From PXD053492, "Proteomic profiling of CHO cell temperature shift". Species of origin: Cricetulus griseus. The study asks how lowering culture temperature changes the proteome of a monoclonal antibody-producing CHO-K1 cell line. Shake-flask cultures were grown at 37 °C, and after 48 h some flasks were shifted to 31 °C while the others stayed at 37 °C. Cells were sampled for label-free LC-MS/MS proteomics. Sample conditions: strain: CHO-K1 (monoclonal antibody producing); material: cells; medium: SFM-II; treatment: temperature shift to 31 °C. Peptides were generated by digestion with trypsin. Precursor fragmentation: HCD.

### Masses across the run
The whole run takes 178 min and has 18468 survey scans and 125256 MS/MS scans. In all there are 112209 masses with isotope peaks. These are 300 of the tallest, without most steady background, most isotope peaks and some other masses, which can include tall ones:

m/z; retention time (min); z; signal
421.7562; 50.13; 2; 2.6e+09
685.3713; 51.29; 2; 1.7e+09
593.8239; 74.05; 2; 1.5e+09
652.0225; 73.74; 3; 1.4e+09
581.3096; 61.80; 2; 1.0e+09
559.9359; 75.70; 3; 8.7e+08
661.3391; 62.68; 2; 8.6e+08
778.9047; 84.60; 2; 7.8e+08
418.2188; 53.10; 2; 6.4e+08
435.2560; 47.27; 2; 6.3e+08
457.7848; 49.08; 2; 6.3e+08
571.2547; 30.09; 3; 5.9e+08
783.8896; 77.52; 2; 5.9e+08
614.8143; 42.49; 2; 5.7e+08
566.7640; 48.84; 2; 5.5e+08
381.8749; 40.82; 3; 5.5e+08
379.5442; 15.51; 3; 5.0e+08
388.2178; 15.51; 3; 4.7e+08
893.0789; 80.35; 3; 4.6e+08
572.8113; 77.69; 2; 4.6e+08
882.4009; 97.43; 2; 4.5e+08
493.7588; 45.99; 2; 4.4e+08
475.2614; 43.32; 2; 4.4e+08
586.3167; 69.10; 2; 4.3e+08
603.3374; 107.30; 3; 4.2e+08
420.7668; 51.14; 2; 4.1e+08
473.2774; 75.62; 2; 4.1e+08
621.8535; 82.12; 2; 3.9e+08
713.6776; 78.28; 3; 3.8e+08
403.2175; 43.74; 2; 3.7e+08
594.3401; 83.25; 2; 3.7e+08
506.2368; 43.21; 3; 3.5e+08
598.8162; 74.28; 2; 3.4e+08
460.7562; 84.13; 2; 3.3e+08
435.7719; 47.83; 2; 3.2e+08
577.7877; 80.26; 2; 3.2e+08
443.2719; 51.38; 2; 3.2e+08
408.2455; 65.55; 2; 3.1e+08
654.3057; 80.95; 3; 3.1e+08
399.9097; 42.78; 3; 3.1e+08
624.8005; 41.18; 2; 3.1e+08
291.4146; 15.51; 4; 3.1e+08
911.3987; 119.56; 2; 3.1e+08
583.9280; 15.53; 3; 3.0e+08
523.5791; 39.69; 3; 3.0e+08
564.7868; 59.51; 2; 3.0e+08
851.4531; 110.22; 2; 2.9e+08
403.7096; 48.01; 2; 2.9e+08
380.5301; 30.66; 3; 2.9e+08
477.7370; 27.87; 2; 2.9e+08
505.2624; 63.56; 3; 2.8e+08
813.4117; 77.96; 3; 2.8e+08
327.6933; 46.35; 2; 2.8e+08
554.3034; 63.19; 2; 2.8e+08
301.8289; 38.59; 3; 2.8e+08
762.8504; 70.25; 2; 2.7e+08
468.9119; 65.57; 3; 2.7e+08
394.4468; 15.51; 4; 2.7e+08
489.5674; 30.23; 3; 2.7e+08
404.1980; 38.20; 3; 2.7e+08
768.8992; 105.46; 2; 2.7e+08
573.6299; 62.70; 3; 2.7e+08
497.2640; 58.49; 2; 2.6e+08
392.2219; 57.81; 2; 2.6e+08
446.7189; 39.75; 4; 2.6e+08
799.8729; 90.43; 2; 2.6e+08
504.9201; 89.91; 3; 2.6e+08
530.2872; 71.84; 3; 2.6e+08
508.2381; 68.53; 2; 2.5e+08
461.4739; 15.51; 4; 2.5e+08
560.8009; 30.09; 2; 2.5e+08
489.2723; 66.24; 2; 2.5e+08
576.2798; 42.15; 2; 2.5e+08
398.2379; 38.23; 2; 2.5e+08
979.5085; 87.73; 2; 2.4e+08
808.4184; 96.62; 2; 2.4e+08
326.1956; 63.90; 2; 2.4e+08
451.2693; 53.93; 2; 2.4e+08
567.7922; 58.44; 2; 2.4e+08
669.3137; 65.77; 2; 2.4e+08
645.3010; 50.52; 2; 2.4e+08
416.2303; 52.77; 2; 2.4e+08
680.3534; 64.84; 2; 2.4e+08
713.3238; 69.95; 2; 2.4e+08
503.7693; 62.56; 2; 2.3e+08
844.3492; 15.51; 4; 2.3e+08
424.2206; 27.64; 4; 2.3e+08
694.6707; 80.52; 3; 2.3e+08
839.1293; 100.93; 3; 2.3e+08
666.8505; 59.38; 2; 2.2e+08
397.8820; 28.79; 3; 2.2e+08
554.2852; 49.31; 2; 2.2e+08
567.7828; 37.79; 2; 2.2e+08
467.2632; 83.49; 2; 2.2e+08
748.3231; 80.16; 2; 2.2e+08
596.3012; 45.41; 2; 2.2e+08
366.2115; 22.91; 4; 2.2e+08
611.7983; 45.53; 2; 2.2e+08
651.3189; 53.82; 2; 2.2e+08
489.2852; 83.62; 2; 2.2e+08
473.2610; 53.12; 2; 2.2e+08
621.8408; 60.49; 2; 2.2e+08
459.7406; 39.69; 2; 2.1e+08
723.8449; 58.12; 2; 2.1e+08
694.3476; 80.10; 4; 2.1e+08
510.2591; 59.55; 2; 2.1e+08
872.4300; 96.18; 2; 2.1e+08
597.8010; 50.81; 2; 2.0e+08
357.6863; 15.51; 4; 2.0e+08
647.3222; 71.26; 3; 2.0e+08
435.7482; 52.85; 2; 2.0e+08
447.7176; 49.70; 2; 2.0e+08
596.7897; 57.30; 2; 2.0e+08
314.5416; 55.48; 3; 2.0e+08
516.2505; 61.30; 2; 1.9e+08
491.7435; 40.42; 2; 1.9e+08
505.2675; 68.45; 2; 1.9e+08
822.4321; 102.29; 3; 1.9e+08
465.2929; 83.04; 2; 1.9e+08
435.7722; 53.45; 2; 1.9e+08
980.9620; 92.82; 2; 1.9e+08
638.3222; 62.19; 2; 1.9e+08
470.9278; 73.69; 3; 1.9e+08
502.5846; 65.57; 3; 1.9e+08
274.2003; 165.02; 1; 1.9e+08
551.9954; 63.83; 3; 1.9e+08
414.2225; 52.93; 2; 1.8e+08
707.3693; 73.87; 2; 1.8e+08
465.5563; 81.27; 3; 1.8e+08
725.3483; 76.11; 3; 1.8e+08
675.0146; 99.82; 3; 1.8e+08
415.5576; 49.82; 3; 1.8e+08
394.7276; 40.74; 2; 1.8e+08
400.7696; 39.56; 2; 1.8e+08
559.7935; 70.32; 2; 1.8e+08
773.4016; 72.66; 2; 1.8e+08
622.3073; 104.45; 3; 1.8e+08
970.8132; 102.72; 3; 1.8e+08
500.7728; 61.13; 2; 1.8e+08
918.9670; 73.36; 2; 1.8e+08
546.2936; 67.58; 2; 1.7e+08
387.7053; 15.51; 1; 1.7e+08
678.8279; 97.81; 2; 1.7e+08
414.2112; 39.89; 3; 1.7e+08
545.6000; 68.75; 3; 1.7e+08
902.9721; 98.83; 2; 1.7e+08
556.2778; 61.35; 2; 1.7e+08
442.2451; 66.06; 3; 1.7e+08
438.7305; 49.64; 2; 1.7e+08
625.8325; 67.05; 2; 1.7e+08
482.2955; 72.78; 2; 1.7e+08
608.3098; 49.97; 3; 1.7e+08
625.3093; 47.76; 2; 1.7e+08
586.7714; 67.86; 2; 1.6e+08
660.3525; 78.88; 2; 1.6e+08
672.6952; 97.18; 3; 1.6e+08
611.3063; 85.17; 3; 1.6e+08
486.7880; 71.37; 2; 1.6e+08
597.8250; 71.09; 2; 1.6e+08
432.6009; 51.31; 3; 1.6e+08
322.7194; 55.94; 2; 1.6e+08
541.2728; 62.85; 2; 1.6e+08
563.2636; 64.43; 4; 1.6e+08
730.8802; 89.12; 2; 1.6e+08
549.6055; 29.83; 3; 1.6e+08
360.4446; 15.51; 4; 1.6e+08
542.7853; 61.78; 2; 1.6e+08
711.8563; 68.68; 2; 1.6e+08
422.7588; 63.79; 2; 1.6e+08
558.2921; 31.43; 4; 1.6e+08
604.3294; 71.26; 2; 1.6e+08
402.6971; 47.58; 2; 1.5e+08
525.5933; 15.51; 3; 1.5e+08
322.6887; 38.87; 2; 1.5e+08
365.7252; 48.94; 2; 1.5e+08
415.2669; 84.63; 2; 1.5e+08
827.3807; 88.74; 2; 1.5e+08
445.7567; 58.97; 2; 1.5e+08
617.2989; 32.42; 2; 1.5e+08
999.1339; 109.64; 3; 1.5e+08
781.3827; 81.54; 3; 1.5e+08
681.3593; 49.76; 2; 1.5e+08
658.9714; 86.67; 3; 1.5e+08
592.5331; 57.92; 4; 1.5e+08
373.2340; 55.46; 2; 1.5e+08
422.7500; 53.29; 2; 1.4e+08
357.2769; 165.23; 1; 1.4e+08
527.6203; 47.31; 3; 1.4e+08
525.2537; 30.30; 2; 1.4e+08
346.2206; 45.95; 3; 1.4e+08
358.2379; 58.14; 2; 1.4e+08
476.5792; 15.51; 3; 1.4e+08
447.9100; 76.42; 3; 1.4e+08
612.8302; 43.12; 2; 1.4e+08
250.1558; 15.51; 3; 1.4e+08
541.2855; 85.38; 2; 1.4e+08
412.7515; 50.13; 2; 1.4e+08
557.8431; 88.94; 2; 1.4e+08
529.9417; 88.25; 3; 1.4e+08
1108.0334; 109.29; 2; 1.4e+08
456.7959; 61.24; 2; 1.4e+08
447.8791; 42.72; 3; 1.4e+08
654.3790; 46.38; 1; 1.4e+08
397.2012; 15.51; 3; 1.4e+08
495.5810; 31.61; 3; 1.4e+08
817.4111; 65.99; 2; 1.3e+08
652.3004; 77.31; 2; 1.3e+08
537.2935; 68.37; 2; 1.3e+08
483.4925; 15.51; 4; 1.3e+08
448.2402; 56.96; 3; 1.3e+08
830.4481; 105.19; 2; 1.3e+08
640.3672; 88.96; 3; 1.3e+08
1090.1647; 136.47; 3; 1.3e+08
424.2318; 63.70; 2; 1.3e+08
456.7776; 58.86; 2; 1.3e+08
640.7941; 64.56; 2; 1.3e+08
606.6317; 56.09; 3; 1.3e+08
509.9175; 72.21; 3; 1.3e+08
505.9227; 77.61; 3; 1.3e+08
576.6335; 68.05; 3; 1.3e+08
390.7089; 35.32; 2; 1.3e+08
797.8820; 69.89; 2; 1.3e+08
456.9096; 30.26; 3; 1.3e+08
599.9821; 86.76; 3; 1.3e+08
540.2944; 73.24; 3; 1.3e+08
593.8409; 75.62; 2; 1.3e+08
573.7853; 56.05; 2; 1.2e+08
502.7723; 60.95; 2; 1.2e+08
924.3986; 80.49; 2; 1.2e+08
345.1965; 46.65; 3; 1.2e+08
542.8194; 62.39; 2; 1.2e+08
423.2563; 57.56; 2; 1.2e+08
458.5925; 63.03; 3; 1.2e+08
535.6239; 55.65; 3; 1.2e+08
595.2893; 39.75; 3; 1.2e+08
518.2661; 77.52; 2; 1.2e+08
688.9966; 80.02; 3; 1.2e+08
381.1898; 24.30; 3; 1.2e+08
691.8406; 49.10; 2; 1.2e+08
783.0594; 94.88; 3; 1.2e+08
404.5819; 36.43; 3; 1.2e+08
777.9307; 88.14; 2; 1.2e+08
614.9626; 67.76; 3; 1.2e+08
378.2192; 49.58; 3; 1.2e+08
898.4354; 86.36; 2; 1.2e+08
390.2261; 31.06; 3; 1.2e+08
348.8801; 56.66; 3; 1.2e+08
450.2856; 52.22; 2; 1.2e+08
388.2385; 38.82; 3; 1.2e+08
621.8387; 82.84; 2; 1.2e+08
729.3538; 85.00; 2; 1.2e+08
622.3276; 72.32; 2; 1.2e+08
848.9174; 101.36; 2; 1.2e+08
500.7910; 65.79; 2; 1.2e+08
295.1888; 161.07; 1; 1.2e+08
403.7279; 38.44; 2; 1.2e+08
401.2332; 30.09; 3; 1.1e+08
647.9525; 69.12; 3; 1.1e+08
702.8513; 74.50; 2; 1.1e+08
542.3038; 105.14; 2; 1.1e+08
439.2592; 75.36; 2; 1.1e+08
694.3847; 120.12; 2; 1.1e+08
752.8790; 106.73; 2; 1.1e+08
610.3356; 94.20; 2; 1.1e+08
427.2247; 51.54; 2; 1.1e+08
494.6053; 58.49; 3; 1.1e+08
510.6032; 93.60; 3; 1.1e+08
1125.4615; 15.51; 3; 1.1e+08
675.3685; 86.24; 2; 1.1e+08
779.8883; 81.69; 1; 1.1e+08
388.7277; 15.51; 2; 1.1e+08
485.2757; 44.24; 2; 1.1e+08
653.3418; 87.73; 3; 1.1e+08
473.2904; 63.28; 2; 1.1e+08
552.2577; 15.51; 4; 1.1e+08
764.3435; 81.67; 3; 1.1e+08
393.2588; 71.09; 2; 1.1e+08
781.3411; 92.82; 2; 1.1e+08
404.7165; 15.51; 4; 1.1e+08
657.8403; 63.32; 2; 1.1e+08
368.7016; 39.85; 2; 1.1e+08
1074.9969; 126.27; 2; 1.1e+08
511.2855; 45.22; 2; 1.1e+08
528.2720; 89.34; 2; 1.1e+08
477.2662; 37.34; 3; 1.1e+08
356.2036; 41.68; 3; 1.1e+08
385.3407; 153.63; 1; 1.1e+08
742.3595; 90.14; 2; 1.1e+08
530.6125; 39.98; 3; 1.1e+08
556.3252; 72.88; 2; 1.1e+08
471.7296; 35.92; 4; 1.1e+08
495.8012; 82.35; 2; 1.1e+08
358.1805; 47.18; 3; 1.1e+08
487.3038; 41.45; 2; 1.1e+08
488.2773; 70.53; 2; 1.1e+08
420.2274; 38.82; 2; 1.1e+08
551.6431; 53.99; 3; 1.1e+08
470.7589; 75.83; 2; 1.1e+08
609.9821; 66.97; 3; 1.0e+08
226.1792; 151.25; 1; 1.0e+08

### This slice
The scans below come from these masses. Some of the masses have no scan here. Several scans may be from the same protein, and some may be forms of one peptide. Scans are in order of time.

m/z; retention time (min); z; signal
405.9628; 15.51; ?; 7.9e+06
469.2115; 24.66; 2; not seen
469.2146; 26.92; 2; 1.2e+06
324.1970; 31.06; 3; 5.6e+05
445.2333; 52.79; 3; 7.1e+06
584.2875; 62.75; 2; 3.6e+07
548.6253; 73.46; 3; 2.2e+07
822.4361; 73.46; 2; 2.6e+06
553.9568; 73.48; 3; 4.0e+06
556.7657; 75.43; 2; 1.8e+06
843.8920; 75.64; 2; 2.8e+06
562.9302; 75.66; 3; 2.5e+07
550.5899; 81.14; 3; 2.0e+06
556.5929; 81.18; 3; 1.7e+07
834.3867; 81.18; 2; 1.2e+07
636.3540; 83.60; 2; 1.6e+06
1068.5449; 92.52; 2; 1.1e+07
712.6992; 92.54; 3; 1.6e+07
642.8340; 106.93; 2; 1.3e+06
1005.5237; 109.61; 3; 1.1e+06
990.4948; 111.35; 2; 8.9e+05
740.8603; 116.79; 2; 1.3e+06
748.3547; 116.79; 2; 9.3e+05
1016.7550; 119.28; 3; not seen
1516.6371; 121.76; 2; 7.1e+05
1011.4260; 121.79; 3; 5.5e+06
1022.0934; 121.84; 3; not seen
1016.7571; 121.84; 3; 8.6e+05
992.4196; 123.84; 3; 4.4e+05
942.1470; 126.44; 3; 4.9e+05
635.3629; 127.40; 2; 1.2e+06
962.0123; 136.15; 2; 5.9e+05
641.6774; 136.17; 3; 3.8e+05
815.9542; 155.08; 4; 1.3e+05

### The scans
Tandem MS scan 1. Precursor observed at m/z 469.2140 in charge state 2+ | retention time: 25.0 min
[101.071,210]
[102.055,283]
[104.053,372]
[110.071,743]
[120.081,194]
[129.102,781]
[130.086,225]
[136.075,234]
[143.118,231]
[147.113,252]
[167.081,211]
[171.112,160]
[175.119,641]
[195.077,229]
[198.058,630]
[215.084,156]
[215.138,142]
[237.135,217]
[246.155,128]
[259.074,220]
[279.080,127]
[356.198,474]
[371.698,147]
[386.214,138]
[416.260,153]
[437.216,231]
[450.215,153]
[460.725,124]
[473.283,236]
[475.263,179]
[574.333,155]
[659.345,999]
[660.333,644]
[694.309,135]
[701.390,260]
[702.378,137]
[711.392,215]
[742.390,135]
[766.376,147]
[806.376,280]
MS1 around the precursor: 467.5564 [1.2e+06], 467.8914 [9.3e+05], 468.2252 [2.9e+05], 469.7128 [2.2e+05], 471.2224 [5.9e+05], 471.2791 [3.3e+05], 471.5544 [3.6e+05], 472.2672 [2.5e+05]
Assignments:
y1	175.119
y2	246.155
y4	473.283
y6	659.345
y7	806.376
b2	279.080
b2-CH4SO	215.084
parent-CH4SO^2	437.216
imm Q	101.071
imm E	102.055
imm M	104.053
Call: MM[Oxidation]GEQVAR 0.85; or M[Oxidation]MGEQVAR 0.15
Positional isomers that this scan does not fully resolve.
Source protein: Prostaglandin reductase 1 (Ptgr1, A0A8C2LI73)

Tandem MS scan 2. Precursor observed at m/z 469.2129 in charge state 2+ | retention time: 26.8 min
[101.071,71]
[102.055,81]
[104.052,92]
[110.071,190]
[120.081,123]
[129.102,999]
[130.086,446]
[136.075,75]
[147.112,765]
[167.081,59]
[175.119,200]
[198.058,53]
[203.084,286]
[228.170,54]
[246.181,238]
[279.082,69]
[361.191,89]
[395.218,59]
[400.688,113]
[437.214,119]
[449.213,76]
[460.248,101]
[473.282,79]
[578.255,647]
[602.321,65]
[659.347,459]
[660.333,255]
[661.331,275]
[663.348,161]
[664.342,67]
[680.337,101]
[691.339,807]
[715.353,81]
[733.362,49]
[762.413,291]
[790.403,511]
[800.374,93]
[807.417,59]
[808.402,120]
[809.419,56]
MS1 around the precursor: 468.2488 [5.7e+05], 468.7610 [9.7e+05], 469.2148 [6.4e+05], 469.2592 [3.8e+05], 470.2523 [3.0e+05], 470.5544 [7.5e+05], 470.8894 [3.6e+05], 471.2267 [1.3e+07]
The same precursor as scan 1, but 2 min later. A modification may sit on another residue here, which would move the fragments between the two sites. The peaks in common include scan 1's b2, y1, y4 and y6.
Assignments:
y1	175.119
y4	473.282
y5	602.321
y6	659.347
b2	279.082
parent-CH4SO^2	437.214
imm Q	101.071
imm E	102.055
imm M	104.052
Call: M[Oxidation]MGEQVAR 0.50; or MM[Oxidation]GEQVAR 0.45
Positional isomers that this scan does not fully resolve.
Source protein: Prostaglandin reductase 1 (Ptgr1, A0A8C2LI73)
Probably mixed in: RYEEIVK (2+), giving y1 147.112, y2 246.181, b3 449.213, b4 578.255, b5 691.339, b6 790.403

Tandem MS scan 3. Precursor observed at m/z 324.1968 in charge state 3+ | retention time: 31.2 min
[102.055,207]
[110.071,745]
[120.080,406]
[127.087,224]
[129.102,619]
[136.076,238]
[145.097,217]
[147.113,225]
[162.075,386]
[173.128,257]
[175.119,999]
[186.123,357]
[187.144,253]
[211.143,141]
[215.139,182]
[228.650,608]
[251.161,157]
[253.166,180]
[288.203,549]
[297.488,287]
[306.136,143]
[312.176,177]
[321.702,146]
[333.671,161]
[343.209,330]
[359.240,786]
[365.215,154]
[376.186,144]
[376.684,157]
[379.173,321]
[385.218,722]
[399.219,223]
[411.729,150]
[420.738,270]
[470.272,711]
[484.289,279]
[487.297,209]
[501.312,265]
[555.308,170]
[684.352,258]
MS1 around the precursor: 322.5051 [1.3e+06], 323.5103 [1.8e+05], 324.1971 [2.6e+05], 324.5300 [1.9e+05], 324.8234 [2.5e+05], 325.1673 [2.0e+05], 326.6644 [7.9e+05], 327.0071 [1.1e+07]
Assignments:
y1	175.119
y2	288.203
y3	359.240
y4	487.297
b3	385.218
b4	484.289
y4-NH3	470.272
y7-NH3^2	420.738
b2-NH3	253.166
b2-NH3^2	127.087
Call: LRDVQALR 0.99
Source protein: Alpha-tocopherol transfer protein-like (Ttpal, G3I0S6)

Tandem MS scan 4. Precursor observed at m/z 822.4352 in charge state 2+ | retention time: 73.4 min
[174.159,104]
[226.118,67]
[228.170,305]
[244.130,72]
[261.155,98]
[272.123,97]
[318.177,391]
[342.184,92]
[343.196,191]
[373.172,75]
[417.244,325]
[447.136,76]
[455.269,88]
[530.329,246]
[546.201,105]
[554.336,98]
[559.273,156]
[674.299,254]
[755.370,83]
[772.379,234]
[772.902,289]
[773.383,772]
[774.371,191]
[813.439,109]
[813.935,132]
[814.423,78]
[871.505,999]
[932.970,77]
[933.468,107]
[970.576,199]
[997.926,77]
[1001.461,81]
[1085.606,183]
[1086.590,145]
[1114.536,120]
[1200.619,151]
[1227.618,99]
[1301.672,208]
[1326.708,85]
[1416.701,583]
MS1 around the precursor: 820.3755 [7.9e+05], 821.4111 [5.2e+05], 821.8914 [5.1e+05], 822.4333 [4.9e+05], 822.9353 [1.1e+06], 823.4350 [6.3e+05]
Assignments:
y2	261.155
y3	318.177
y4	417.244
y5	530.329
y8	871.505
y9	970.576
y10	1085.606
y11	1200.619
y12	1301.672
y13	1416.701
y14^2	772.902
b2	228.170
b3	343.196
b5	559.273
b6	674.299
b9	1001.461
b10	1114.536
b11	1227.618
b12	1326.708
y2-NH3	244.130
parent-H2O^2	813.439
parent-NH3^2	813.935
internal-PMI	342.184
internal-DTDD	447.136
internal-PMIL	455.269
internal-PMILV	554.336
Call: VKDTDDVPMILVGNK 0.99
Source protein: small monomeric GTPase (Rap1b, G3GY22)

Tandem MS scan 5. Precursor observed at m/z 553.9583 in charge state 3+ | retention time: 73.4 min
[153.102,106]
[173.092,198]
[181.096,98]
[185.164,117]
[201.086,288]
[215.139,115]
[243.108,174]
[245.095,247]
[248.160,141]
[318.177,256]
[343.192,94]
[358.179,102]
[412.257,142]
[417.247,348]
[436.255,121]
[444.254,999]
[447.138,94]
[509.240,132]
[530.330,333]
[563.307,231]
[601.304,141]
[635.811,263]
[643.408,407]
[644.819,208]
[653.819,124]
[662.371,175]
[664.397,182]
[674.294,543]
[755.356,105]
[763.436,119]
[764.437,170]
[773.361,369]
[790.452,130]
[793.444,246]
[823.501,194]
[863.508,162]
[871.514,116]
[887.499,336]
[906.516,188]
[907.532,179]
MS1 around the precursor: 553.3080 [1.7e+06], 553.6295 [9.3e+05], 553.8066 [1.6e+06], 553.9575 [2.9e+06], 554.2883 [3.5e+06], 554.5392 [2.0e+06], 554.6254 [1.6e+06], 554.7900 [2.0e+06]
Compared with scan 4, this peptide measures about 16.00 Da heavier. Recurring here: scan 4's b3, b6, y3, y4 and y5. Moved by the same mass: that scan's y8 to 887.499.
Assignments:
y3	318.177
y4	417.247
y5	530.330
y6	643.408
y7	790.452
y8	887.499
b3	343.192
b4	444.254
b6	674.294
b7	773.361
b9^2	509.240
y8-CH4SO	823.501
b7-H2O	755.356
internal-PM[Oxidation]	245.095
internal-PM[Oxidation]I	358.179
internal-DTDD	447.138
Call: VKDTDDVPM[Oxidation]ILVGNK 0.99
Source protein: small monomeric GTPase (Rap1b, G3GY22)

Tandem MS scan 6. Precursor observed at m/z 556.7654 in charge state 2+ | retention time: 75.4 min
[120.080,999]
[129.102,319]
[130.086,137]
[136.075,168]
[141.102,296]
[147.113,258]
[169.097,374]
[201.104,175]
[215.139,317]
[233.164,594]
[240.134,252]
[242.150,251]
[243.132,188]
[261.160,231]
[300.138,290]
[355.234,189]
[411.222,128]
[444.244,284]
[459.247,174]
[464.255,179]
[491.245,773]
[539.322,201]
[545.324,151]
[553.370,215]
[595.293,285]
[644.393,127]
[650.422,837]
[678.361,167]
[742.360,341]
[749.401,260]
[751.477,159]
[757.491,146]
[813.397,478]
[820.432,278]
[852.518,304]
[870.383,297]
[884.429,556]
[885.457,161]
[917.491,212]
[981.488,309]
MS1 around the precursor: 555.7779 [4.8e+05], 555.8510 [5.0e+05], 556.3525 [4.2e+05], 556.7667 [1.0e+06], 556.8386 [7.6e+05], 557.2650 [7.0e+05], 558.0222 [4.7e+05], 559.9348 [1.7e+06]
Assignments:
y1	147.113
y4	464.255
y5	595.293
y6	742.360
y7	813.397
y8	884.429
y9	981.488
y9^2	491.245
b3	300.138
y1-H2O	129.102
y1-NH3	130.086
y6-CH4SO	678.361
y7-CH4SO	749.401
y8-CH4SO	820.432
y9-CH4SO	917.491
y9-CH4SO^2	459.247
a2	201.104
internal-PAA	240.134
imm F	120.080
Call: MPAAFMGM[Oxidation]LK 0.95
Source protein: Prostaglandin reductase 1 (Ptgr1, A0A8C2LI73)

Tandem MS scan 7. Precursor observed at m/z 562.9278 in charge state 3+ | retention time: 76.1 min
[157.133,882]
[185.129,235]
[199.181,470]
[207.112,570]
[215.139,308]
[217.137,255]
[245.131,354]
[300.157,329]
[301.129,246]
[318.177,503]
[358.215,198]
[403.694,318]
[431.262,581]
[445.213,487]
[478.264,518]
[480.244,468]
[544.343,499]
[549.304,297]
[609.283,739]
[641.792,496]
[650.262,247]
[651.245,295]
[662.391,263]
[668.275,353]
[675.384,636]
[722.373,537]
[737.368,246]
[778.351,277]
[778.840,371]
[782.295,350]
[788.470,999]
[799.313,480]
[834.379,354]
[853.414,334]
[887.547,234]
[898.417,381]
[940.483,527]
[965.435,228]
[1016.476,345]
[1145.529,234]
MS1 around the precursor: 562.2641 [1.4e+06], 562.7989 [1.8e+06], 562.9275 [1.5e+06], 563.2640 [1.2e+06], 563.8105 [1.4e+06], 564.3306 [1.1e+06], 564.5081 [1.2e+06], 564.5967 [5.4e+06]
Assignments:
y4	480.244
y5	609.283
y6	722.373
y7	853.414
y8	1016.476
y9	1145.529
y10^2	641.792
b6	834.379
y12-H2O^2	778.351
y12-NH3^2	778.840
internal-LEG	300.157
Call: IQYHEYMLEGFEK 0.99
Source protein: Prostaglandin reductase 1 (Ptgr1, A0A8C2LI73)

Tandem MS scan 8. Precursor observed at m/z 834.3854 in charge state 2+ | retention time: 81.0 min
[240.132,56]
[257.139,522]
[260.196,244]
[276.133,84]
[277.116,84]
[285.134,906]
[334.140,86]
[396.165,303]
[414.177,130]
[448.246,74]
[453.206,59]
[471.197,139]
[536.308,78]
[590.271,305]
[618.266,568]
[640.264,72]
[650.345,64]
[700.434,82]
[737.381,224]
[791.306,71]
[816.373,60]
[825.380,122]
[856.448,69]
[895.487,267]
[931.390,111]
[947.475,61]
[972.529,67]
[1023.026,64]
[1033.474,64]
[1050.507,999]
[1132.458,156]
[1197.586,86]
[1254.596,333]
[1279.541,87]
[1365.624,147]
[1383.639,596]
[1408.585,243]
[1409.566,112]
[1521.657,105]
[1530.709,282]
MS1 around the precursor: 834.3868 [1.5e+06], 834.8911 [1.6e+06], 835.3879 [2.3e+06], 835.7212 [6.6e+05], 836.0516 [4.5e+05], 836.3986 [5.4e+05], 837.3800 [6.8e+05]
Assignments:
y2	260.196
y4	536.308
y5	650.345
y6	737.381
y9	1050.507
y10	1197.586
y11	1254.596
y12	1383.639
y13	1530.709
b2	285.134
b3	414.177
b4	471.197
b5	618.266
b7	816.373
b8	931.390
b10	1132.458
b11	1279.541
b11^2	640.264
b12	1408.585
b13	1521.657
y9-NH3	1033.474
y12-H2O	1365.624
b3-H2O	396.165
a2	257.139
a5	590.271
parent-H2O^2	825.380
internal-FE	277.116
internal-FEG	334.140
Call: HFEGFPTDSNFELK 0.99
Source protein: Prostaglandin reductase 1 (Ptgr1, A0A8C2LI73)

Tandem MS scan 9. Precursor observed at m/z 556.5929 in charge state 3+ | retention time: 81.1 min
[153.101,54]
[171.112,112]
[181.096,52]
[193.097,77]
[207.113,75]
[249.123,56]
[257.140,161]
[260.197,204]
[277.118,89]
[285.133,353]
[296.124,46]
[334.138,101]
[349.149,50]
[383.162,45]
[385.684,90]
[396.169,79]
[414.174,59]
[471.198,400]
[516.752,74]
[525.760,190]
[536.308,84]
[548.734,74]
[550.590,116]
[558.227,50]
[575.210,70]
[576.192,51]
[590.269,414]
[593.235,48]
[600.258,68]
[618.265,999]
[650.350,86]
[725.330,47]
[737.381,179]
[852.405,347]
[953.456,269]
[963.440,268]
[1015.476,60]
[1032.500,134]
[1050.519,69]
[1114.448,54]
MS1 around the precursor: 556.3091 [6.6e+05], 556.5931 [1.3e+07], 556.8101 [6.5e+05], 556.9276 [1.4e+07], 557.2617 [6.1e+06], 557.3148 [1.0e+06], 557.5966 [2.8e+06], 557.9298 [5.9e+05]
Same neutral mass as scan 8, at another charge and at about the same time. Shared peaks include that scan's b3, b4, b5, y2, y4, y5, y6 and y9.
Assignments:
y2	260.197
y4	536.308
y5	650.350
y6	737.381
y7	852.405
y8	953.456
y9	1050.519
y9^2	525.760
b2	285.133
b3	414.174
b4	471.198
b5	618.265
y9-H2O	1032.500
y9-H2O^2	516.752
b3-H2O	396.169
b5-H2O	600.258
b10-H2O	1114.448
b10-NH3^2	558.227
a2	257.140
a5	590.269
parent-H2O^3	550.590
internal-FE-CO	249.123
internal-FE	277.118
internal-FEG	334.138
internal-SNF	349.149
Call: HFEGFPTDSNFELK 0.99
Source protein: Prostaglandin reductase 1 (Ptgr1, A0A8C2LI73)

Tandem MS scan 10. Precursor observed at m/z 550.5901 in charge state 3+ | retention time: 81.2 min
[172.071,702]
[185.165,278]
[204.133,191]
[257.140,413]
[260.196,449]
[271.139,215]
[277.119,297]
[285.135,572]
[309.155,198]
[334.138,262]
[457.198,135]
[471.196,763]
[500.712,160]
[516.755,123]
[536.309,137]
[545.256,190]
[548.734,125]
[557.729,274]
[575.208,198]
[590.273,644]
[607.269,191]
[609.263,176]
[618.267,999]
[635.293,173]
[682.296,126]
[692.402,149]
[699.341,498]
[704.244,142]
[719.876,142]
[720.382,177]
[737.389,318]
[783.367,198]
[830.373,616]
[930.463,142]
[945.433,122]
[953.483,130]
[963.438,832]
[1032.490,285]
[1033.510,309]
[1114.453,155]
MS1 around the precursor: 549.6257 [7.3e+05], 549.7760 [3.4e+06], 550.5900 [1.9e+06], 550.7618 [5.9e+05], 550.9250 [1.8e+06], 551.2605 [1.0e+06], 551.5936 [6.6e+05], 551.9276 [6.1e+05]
Assignments:
y2	260.196
y4	536.309
y6	737.389
y9	1032.490
y9^2	516.755
b2	285.135
b4	471.196
b5	618.267
b8^2	457.198
b9^2	500.712
b10	1114.453
b10^2	557.729
b10-H2O^2	548.734
a2	257.140
a5	590.273
internal-FE	277.119
internal-FEG	334.138
Call: HFEGFPT[Dehydrated]DSNFELK 0.45; or HFEGFPTD[Dehydrated]SNFELK 0.40
Positional isomers that this scan does not fully resolve.
Source protein: Prostaglandin reductase 1 (Ptgr1, A0A8C2LI73)

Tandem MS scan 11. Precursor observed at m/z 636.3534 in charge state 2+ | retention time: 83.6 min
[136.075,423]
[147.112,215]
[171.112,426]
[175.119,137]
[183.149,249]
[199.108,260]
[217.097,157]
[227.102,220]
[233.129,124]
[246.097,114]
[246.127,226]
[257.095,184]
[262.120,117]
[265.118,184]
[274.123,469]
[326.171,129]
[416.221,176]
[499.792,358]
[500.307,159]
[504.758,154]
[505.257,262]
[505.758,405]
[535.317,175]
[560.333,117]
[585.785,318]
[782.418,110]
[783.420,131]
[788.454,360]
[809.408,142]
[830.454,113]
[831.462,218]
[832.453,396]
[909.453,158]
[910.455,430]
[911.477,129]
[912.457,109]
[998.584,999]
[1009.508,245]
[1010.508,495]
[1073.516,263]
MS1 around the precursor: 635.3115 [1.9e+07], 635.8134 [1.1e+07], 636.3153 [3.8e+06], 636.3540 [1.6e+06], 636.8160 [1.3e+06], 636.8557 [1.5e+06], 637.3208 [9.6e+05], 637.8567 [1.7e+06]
Assignments:
y1	147.112
y5	560.333
y7	788.454
y9	998.584
y9^2	499.792
b2	274.123
a2	246.127
internal-PID	326.171
Call: LC[Carbamidomethyl]PIDITLAQK 0.90
Source protein: Eukaryotic translation initiation factor 2D (I79_007610, G3HAZ8)

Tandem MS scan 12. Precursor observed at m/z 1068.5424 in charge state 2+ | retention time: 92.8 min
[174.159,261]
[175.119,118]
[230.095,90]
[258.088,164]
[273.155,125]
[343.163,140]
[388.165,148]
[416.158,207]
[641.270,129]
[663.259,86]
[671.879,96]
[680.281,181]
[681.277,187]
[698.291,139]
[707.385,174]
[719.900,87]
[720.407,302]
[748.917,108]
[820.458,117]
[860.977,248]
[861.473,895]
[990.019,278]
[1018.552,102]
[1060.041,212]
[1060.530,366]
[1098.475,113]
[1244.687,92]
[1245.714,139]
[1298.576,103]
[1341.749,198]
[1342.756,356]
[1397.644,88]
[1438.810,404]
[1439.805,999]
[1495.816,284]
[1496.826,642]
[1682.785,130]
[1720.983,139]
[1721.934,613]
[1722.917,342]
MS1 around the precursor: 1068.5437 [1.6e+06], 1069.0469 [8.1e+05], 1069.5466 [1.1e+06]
Assignments:
y1	175.119
y5	707.385
y6	820.458
y10	1244.687
y11	1341.749
y12	1438.810
y12^2	719.900
y13	1495.816
y15^2	860.977
b4	416.158
b6	641.270
b7	698.291
b7-H2O	680.281
b7-NH3	681.277
a4	388.165
parent-NH3^2	1060.041
Call: TGPC[Carbamidomethyl]PQGPPPEVVIYQQLR 0.90
Source protein: Prostaglandin reductase 1 (Ptgr1, A0A8C2LI73)

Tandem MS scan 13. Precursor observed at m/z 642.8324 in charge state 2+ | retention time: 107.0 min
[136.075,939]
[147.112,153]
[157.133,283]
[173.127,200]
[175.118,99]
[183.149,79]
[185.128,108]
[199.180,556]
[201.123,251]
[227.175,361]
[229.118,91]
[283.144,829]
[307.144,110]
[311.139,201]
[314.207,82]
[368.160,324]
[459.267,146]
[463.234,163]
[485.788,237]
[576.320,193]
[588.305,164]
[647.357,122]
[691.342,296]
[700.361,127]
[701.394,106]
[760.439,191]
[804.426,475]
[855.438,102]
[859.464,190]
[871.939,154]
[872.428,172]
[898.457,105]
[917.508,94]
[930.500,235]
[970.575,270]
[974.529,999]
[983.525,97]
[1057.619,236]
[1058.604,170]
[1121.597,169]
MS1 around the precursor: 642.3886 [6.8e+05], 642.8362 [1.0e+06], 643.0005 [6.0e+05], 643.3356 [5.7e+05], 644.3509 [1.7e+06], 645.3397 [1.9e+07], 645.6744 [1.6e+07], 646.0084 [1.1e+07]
Assignments:
y1	147.112
y4	463.234
y5	576.320
y6	691.342
y7	804.426
y8	917.508
y9	974.529
y10	1121.597
b2	311.139
b3	368.160
a2	283.144
internal-LL-CO	199.180
internal-LD-CO	201.123
internal-LL	227.175
internal-LD	229.118
imm Y	136.075
Call: YFGLLDIC[Carbamidomethyl]GVK 0.99
Source protein: Prostaglandin reductase 1 (Ptgr1, A0A8C2LI73)

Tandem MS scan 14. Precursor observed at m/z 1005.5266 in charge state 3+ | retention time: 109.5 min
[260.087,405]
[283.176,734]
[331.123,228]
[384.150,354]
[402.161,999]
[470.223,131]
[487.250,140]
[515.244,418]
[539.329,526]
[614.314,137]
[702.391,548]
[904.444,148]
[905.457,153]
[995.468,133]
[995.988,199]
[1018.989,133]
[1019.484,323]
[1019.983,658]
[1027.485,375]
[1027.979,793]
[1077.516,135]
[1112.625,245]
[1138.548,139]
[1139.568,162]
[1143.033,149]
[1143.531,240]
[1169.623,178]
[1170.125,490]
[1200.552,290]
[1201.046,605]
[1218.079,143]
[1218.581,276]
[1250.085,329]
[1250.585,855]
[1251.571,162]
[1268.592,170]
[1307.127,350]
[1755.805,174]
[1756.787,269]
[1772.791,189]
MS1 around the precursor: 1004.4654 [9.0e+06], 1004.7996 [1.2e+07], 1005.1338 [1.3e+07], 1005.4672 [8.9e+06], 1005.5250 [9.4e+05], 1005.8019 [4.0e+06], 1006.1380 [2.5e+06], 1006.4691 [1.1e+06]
Assignments:
y10	1112.625
y22^2	1169.623
y22^2+i	1170.125
Call: ADVTAAFPTLGTDQASELIPGKEELNVVK selected as M+1 0.45
Source protein: Eukaryotic translation initiation factor 2D (I79_007610, G3HAZ8), if the peptide is right

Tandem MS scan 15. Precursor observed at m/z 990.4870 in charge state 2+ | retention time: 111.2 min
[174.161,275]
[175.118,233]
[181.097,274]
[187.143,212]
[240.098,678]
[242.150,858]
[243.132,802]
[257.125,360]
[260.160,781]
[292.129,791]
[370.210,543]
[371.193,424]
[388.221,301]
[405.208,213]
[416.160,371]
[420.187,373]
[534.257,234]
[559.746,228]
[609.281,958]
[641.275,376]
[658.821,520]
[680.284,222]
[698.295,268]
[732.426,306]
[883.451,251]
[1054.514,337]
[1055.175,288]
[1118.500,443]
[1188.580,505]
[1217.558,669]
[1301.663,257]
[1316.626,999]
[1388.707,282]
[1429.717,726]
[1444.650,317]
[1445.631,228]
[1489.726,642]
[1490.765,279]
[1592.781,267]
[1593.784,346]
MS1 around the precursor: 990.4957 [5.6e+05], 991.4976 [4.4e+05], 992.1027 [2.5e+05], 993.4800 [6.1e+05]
Compared with scan 12, the neutral mass is about 156.11 Da lighter. Recurring here: that scan's b4, b6 and b7.
Assignments:
y2	260.160
y3	388.221
b4	416.160
b6	641.275
b7	698.295
b11	1118.500
b12	1217.558
b13	1316.626
b14	1429.717
b15	1592.781
y2-H2O	242.150
y2-NH3	243.132
y3-H2O	370.210
y3-NH3	371.193
y4-NH3	534.257
b7-H2O	680.284
internal-YQQ	420.187
b15+i	1593.784
Call: TGPC[Carbamidomethyl]PQGPPPEVVIYQQL 0.90
Source protein: Prostaglandin reductase 1 (Ptgr1, A0A8C2LI73)

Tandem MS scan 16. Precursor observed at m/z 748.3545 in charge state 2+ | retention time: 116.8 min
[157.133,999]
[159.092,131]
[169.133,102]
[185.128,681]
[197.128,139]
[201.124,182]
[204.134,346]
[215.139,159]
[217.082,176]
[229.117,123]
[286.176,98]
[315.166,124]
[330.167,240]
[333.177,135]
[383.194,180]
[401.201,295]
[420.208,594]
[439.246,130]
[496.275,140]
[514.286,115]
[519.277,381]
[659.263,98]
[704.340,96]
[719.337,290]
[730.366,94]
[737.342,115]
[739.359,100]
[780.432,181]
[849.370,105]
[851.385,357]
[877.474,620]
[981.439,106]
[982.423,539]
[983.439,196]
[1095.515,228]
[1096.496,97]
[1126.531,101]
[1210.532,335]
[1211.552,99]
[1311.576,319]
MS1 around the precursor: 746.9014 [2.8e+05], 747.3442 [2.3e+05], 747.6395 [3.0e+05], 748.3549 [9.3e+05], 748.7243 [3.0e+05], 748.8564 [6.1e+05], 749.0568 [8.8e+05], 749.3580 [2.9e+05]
Assignments:
y2	204.134
y3	333.177
y4	420.208
y5	519.277
y6	737.342
y7	851.385
y8	982.423
y9	1095.515
y10	1210.532
y11	1311.576
b2	185.128
b3	286.176
b4	401.201
b5	514.286
y3-H2O	315.166
y6-H2O	719.337
b4-H2O	383.194
b5-H2O	496.275
a2	157.133
parent-H2O^2	739.359
internal-LT-H2O	197.128
internal-DL-CO	201.124
internal-LT	215.139
internal-TD	217.082
internal-DL	229.117
internal-LTD	330.167
imm W	159.092
Call: ALTDLMNW[Dioxidation]VSEGK 0.90
Source protein: Prostaglandin reductase 1 (Ptgr1, A0A8C2LI73)

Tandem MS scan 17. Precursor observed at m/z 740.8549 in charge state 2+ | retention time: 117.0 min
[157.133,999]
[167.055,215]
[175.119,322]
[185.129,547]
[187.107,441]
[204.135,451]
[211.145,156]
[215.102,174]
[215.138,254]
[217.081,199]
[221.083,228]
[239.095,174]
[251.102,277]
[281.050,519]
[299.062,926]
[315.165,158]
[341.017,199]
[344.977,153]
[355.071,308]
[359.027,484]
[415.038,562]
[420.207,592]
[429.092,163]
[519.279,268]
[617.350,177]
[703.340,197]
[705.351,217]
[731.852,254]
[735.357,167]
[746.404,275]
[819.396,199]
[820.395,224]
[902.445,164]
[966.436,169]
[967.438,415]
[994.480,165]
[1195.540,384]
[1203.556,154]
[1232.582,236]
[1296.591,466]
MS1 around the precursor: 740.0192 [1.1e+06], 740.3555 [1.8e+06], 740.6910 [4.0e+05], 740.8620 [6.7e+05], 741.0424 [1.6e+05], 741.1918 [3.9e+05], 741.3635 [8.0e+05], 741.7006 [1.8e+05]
Compared with scan 16, this peptide measures about 15.00 Da lighter. The peaks in common include scan 16's b2, y2, y4 and y5. Moved by the same mass: that scan's y10 to 1195.540, y11 to 1296.591.
Assignments:
y2	204.135
y4	420.207
y5	519.279
y6	705.351
y7	820.395
y10	1195.540
y11	1296.591
b2	185.129
y2-NH3	187.107
y3-H2O	315.165
y11-CH4SO	1232.582
a2	157.133
parent-H2O^2	731.852
Call: ALTDLM[Oxidation]N[Deamidated]WVSEGK 0.85
Source protein: Prostaglandin reductase 1 (Ptgr1, A0A8C2LI73)

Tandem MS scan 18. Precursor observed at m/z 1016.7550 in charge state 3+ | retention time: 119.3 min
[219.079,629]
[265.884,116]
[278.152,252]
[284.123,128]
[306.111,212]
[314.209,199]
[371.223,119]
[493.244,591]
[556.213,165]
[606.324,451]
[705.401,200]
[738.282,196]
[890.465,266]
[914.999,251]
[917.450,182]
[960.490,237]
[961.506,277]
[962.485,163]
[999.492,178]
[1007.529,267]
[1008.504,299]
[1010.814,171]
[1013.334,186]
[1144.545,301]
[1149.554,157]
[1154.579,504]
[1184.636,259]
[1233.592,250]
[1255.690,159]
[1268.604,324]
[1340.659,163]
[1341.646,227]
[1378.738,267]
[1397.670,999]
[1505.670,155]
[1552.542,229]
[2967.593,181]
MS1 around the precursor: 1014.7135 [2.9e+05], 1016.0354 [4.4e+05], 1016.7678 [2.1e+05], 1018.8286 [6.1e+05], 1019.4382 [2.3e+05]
Assignments:
y2	278.152
y4	493.244
y5	606.324
y6	705.401
y9	1007.529
y10	1154.579
y12	1340.659
y13	1397.670
b2	219.079
b3	306.111
b7	738.282
b9	1013.334
b13	1552.542
internal-TVI	314.209
Call: M[Oxidation]ASPDGYDC[Carbamidomethyl]YFDNVGGEFSNTVISQMK 0.99
Source protein: Prostaglandin reductase 1 (Ptgr1, A0A8C2LI73)

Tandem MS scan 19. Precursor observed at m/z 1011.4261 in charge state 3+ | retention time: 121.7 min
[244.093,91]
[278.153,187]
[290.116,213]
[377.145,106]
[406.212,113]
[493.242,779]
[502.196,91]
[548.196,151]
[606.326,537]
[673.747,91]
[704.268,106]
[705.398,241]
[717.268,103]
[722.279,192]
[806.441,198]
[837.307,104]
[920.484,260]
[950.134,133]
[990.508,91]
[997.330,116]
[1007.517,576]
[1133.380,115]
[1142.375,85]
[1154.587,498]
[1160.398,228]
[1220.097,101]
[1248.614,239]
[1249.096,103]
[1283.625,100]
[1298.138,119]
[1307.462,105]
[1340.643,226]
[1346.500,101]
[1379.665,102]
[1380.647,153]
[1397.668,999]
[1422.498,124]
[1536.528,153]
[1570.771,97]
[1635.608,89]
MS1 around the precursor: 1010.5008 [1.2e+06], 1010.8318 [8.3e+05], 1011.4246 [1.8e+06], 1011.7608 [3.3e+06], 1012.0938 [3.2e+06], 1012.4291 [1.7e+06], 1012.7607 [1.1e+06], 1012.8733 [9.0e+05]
Relative to scan 18, the neutral mass is about 15.99 Da lighter. Shared peaks include scan 18's y2, y4, y5, y6, y9, y10, y12 and y13. Shifted by that mass: that scan's b3 to 290.116, b7 to 722.279, b9 to 997.330, b13 to 1536.528.
Assignments:
y2	278.153
y3	406.212
y4	493.242
y5	606.326
y6	705.398
y7	806.441
y8	920.484
y9	1007.517
y10	1154.587
y11	1283.625
y12	1340.643
y13	1397.668
b3	290.116
b5	502.196
b7	722.279
b8	837.307
b9	997.330
b10	1160.398
b11	1307.462
b12	1422.498
b13	1536.528
b14	1635.608
y13-H2O	1379.665
y13-NH3	1380.647
b7-H2O	704.268
internal-GGE	244.093
internal-FDN	377.145
internal-PDGYD	548.196
Call: MASPDGYDC[Carbamidomethyl]YFDNVGGEFSNTVISQMK 0.99
Source protein: Prostaglandin reductase 1 (Ptgr1, A0A8C2LI73)

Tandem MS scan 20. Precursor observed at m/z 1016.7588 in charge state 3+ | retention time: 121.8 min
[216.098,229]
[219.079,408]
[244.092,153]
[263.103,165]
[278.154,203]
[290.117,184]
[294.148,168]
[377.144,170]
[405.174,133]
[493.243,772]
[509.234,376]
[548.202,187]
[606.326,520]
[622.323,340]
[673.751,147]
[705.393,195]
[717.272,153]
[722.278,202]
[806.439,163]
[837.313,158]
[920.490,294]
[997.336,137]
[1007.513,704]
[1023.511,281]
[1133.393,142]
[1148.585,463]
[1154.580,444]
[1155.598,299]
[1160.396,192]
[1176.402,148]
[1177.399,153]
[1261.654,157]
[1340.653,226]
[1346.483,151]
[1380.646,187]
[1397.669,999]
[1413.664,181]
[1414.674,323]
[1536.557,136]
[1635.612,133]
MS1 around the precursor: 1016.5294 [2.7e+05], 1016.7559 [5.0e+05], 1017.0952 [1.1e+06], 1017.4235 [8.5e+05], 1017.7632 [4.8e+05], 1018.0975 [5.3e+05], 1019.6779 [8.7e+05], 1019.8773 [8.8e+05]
Same precursor as scan 18, but 2 min later. Shared peaks include scan 18's y2, y4, y5, y6, y9, y10, y12 and y13.
Assignments:
y2	278.154
y4	493.243
y5	606.326
y6	705.393
y7	806.439
y8	920.490
y9	1007.513
y10	1154.580
y12	1340.653
y13	1397.669
b2	219.079
b10	1176.402
y13-NH3	1380.646
internal-NT	216.098
internal-GGE	244.092
internal-FD	263.103
internal-FDN	377.144
b10+i	1177.399
Call: M[Oxidation]ASPDGYDC[Carbamidomethyl]YFDNVGGEFSNTVISQMK 0.90
Source protein: Prostaglandin reductase 1 (Ptgr1, A0A8C2LI73)

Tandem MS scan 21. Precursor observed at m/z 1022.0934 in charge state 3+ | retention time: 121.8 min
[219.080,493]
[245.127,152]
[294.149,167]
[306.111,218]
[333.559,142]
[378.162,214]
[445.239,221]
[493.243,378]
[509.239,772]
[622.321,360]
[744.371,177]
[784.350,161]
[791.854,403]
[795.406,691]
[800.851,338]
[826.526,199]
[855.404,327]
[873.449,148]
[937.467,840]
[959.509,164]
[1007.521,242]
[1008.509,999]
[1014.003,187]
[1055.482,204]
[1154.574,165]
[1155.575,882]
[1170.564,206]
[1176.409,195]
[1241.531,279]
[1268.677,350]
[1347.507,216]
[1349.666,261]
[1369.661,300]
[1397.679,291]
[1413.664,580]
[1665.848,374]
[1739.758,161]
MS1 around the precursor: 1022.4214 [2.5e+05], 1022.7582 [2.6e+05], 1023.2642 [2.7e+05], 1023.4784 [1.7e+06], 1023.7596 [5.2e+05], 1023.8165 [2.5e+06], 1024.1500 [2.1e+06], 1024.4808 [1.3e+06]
Compared with scan 20, this peptide measures about 16.00 Da heavier. Shared peaks include scan 20's b2 and b10. Shifted by that mass: scan 20's y2 to 294.149, y4 to 509.239, y5 to 622.321, y10 to 1170.564, y13 to 1413.664.
Assignments:
y2	294.149
y4	509.239
y5	622.321
y10	1170.564
y13	1413.664
b2	219.080
b3	306.111
b10	1176.409
y4-CH4SO	445.239
y9-CH4SO	959.509
y13-CH4SO	1349.666
Call: M[Oxidation]ASPDGYDC[Carbamidomethyl]YFDNVGGEFSNTVISQM[Oxidation]K 0.90
Source protein: Prostaglandin reductase 1 (Ptgr1, A0A8C2LI73)

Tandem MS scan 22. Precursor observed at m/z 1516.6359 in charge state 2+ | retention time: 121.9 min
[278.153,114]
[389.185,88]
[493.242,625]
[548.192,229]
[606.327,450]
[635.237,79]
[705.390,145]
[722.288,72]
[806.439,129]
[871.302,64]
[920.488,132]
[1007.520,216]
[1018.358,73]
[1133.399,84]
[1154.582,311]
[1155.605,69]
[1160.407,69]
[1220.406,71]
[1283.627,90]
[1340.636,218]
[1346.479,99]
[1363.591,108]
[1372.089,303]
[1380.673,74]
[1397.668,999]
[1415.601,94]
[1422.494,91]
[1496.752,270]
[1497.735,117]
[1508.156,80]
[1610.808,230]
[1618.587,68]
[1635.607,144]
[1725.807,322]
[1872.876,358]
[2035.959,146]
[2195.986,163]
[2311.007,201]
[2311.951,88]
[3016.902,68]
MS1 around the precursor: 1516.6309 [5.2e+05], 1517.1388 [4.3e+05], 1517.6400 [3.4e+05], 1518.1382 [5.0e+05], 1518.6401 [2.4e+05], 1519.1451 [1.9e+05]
Same neutral mass as scan 19, in a different charge state and at about the same time. The peaks in common include scan 19's y6, y7, y8, y9, y10, y11, y12 and y13.
Assignments:
y2	278.153
y4	493.242
y5	606.327
y6	705.390
y7	806.439
y8	920.488
y9	1007.520
y10	1154.582
y11	1283.627
y12	1340.636
y13	1397.668
y14	1496.752
y15	1610.808
y16	1725.807
y17	1872.876
y18	2035.959
y19	2195.986
y20	2311.007
y24^2	1372.089
y25^2	1415.601
b7	722.288
b10	1160.407
b12	1422.494
b14	1635.607
y3-NH3	389.185
y13-NH3	1380.673
y24-NH3^2	1363.591
b14-NH3	1618.587
parent-NH3^2	1508.156
Call: MASPDGYDC[Carbamidomethyl]YFDNVGGEFSNTVISQMK 0.99
Source protein: Prostaglandin reductase 1 (Ptgr1, A0A8C2LI73)

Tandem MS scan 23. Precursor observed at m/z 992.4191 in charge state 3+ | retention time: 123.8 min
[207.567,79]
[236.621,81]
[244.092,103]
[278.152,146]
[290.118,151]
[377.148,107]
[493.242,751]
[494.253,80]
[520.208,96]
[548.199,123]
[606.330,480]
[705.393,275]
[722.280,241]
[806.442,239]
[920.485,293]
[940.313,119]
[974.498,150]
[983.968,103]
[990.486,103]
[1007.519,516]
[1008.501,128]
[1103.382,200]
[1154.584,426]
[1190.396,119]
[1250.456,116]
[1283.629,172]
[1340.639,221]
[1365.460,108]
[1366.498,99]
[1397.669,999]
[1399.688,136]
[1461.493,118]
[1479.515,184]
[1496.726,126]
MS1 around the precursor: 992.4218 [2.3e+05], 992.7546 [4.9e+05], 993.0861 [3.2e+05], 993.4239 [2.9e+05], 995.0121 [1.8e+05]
Against scan 19, the neutral mass is about 57.02 Da lighter. The peaks in common include that scan's y6, y7, y8, y9, y10, y11, y12 and y13. Moved by the same mass: that scan's b9 to 940.313, b10 to 1103.382, b11 to 1250.456, b12 to 1365.460, b13 to 1479.515.
Assignments:
y2	278.152
y4	493.242
y5	606.330
y6	705.393
y7	806.442
y8	920.485
y9	1007.519
y10	1154.584
y11	1283.629
y12	1340.639
y13	1397.669
y14	1496.726
b3	290.118
b7	722.280
b9	940.313
b10	1103.382
b11	1250.456
b12	1365.460
b13	1479.515
y9-NH3	990.486
b13-H2O	1461.493
internal-GGE	244.092
internal-FDN	377.148
internal-PDGYD	548.199
Call: MASPDGYDCYFDNVGGEFSNTVISQMK 0.99
Source protein: Prostaglandin reductase 1 (Ptgr1, A0A8C2LI73)

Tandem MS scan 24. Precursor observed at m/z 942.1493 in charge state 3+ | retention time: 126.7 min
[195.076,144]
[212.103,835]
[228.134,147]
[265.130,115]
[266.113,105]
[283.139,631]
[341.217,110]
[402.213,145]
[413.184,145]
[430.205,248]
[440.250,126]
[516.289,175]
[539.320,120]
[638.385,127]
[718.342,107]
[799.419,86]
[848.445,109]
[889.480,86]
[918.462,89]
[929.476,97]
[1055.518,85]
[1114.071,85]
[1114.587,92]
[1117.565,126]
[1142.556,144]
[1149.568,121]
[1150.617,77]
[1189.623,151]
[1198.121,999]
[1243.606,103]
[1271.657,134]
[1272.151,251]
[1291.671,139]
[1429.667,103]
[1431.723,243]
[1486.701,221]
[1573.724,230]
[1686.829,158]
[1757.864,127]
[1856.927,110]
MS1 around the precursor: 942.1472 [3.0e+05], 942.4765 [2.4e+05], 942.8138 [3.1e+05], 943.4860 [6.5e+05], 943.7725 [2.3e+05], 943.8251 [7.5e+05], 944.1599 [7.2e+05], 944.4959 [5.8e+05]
Assignments:
y5	516.289
y7	718.342
y9	918.462
y10	1055.518
y11	1142.556
y12	1243.606
y13	1429.667
y14	1486.701
y15	1573.724
y16	1686.829
y17	1757.864
y18	1856.927
y22^2	1114.071
y24^2	1198.121
y25^2	1271.657
b2	212.103
b3	283.139
b4	430.205
y24-NH3^2	1189.623
b2-NH3	195.076
b3-H2O	265.130
b3-NH3	266.113
b4-NH3	413.184
a4	402.213
internal-PAGTI	440.250
internal-PAGTIV	539.320
y25^2+i	1272.151
Call: NPAFPAGTIVVALSGWTSHSISDGNGLR 0.99
Source protein: Prostaglandin reductase 1 (Ptgr1, A0A8C2LI73)

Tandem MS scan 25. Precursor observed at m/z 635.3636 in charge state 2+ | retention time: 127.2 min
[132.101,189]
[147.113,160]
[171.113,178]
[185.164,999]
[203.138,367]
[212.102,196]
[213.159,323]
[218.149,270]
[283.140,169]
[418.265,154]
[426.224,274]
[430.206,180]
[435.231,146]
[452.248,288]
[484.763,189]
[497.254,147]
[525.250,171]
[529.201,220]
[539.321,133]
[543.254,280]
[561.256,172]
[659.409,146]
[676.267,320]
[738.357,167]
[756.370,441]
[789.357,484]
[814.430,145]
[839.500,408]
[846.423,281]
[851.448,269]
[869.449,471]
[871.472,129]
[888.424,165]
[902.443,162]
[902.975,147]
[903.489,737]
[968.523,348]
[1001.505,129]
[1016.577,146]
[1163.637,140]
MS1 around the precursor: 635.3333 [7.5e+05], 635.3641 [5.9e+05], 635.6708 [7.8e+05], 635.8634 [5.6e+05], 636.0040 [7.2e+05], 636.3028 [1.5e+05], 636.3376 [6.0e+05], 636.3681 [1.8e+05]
Relative to scan 24, this peptide measures about 1554.71 Da lighter. Recurring here: scan 24's b2, b3 and b4.
Assignments:
y1	132.101
y2	203.138
b2	212.102
b3	283.140
b4	430.206
b8	756.370
b9	869.449
b10	968.523
b8-H2O	738.357
internal-PAGTIV	539.321
Call: NPAFPAGTIVVAL 0.99
Source protein: Prostaglandin reductase 1 (Ptgr1, A0A8C2LI73)

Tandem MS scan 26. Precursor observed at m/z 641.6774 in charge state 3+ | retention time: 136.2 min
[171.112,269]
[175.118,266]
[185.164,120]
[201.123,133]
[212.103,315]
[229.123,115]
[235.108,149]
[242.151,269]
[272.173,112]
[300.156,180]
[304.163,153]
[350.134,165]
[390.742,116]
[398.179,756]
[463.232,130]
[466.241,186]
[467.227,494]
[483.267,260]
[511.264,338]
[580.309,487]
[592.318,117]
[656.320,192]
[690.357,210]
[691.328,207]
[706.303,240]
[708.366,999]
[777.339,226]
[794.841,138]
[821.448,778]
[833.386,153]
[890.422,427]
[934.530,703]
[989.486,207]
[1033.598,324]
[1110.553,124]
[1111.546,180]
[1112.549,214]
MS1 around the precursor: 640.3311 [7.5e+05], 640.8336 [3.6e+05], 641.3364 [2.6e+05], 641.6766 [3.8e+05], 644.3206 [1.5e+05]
Assignments:
y1	175.118
y2	304.163
y3	467.227
y4	580.309
y5	708.366
y6	821.448
y7	934.530
y8	1033.598
b2	235.108
b3	350.134
b6	706.303
b7	777.339
b8	890.422
b9	989.486
y5-H2O	690.357
internal-LQ	242.151
internal-ADL	300.156
Call: YADLQDALVILQLYER 0.99
Source protein: Plastin-3 (PLS3, O88818)

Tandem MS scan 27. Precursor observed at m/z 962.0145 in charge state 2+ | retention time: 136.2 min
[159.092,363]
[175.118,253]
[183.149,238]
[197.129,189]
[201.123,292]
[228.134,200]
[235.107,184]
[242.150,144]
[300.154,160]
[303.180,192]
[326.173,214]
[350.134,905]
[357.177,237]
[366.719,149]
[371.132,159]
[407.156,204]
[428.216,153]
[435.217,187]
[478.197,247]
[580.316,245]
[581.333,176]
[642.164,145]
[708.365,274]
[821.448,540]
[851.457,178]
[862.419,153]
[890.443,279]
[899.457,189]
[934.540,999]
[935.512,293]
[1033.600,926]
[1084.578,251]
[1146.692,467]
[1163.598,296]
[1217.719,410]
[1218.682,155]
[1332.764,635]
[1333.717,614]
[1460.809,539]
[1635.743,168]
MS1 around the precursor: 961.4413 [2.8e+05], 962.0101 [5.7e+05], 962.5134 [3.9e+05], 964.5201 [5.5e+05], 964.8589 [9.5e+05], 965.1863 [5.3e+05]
The same neutral mass as scan 26, at another charge and at about the same time. The peaks in common include scan 26's b2, b3, y1, y5, y6, y7 and y8.
Assignments:
y1	175.118
y5	708.365
y6	821.448
y7	934.540
y8	1033.600
y9	1146.692
y10	1217.719
y12	1460.809
b2	235.107
b3	350.134
internal-LQ	242.150
internal-ADL	300.154
internal-DLQ	357.177
Call: YADLQDALVILQLYER 0.99
Source protein: Plastin-3 (PLS3, O88818)

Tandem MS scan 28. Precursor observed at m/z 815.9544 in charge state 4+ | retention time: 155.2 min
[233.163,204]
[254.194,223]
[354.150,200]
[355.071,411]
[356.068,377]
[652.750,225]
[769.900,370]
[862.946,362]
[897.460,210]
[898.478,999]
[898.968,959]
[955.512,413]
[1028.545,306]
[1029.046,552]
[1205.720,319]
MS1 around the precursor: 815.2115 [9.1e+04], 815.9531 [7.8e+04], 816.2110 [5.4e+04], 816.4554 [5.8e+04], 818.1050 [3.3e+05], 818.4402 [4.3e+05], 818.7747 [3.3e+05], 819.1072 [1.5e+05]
Assignments:
y7	897.460
y12^2	769.900
y14^2	862.946
y15^2	898.478
y17^2	1028.545
b12	1205.720
y17^2+i	1029.046
Call: VGPVPVLVMSLLFIASVFMLHIWGKYTRS 0.60
Source protein: Protein transport protein Sec61 subunit beta (Sec61b, G3H7H4), if the peptide is right

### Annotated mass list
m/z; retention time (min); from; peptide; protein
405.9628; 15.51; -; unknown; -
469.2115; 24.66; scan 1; MM[Oxidation]GEQVAR (site uncertain); Ptgr1
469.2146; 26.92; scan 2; M[Oxidation]MGEQVAR (site uncertain); Ptgr1
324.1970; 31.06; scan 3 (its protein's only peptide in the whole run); LRDVQALR; Ttpal (rests on one peptide)
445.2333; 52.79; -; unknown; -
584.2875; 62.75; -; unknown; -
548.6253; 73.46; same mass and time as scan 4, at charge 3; VKDTDDVPMILVGNK; Rap1b
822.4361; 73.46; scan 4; VKDTDDVPMILVGNK; Rap1b
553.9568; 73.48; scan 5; VKDTDDVPM[Oxidation]ILVGNK; Rap1b
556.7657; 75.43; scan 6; MPAAFMGM[Oxidation]LK; Ptgr1
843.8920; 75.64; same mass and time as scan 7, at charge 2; IQYHEYMLEGFEK; Ptgr1
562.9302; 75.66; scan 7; IQYHEYMLEGFEK; Ptgr1
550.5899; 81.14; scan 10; HFEGFPT[Dehydrated]DSNFELK (site uncertain); Ptgr1
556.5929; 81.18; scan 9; HFEGFPTDSNFELK; Ptgr1
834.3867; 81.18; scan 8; HFEGFPTDSNFELK; Ptgr1
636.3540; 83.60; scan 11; LC[Carbamidomethyl]PIDITLAQK; Eukaryotic translation initiation factor 2D (G3HAZ8)
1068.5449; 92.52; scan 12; TGPC[Carbamidomethyl]PQGPPPEVVIYQQLR; Ptgr1
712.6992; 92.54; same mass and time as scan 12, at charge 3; TGPC[Carbamidomethyl]PQGPPPEVVIYQQLR; Ptgr1
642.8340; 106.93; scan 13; YFGLLDIC[Carbamidomethyl]GVK; Ptgr1
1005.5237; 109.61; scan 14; ADVTAAFPTLGTDQASELIPGKEELNVVK selected as M+1 (only a guess); Eukaryotic translation initiation factor 2D (G3HAZ8), if the peptide is right
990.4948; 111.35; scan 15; TGPC[Carbamidomethyl]PQGPPPEVVIYQQL; Ptgr1
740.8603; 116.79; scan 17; ALTDLM[Oxidation]N[Deamidated]WVSEGK; Ptgr1
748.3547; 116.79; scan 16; ALTDLMNW[Dioxidation]VSEGK; Ptgr1
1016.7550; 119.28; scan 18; M[Oxidation]ASPDGYDC[Carbamidomethyl]YFDNVGGEFSNTVISQMK; Ptgr1
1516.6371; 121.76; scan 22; MASPDGYDC[Carbamidomethyl]YFDNVGGEFSNTVISQMK; Ptgr1
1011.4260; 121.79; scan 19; MASPDGYDC[Carbamidomethyl]YFDNVGGEFSNTVISQMK; Ptgr1
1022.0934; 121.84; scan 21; M[Oxidation]ASPDGYDC[Carbamidomethyl]YFDNVGGEFSNTVISQM[Oxidation]K; Ptgr1
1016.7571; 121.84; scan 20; M[Oxidation]ASPDGYDC[Carbamidomethyl]YFDNVGGEFSNTVISQMK; Ptgr1
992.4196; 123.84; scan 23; MASPDGYDCYFDNVGGEFSNTVISQMK; Ptgr1
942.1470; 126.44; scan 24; NPAFPAGTIVVALSGWTSHSISDGNGLR; Ptgr1
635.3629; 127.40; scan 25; NPAFPAGTIVVAL; Ptgr1
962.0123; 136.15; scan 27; YADLQDALVILQLYER; PLS3
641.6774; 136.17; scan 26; YADLQDALVILQLYER; PLS3
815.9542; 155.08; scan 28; VGPVPVLVMSLLFIASVFMLHIWGKYTRS (uncertain); Sec61b, if the peptide is right

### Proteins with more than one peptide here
- Scans 1, 2, 6, 7, 8, 9, 10, 12, 13, 15, 16, 17, 18, 19, 20, 21, 22, 23, 24 and 25: 11 peptides of Prostaglandin reductase 1 (Ptgr1, A0A8C2LI73). These scans cover residues 12-25, 63-70, 76-103, 130-140, 205-231, 248-266 and 283-318 of its 329 residues.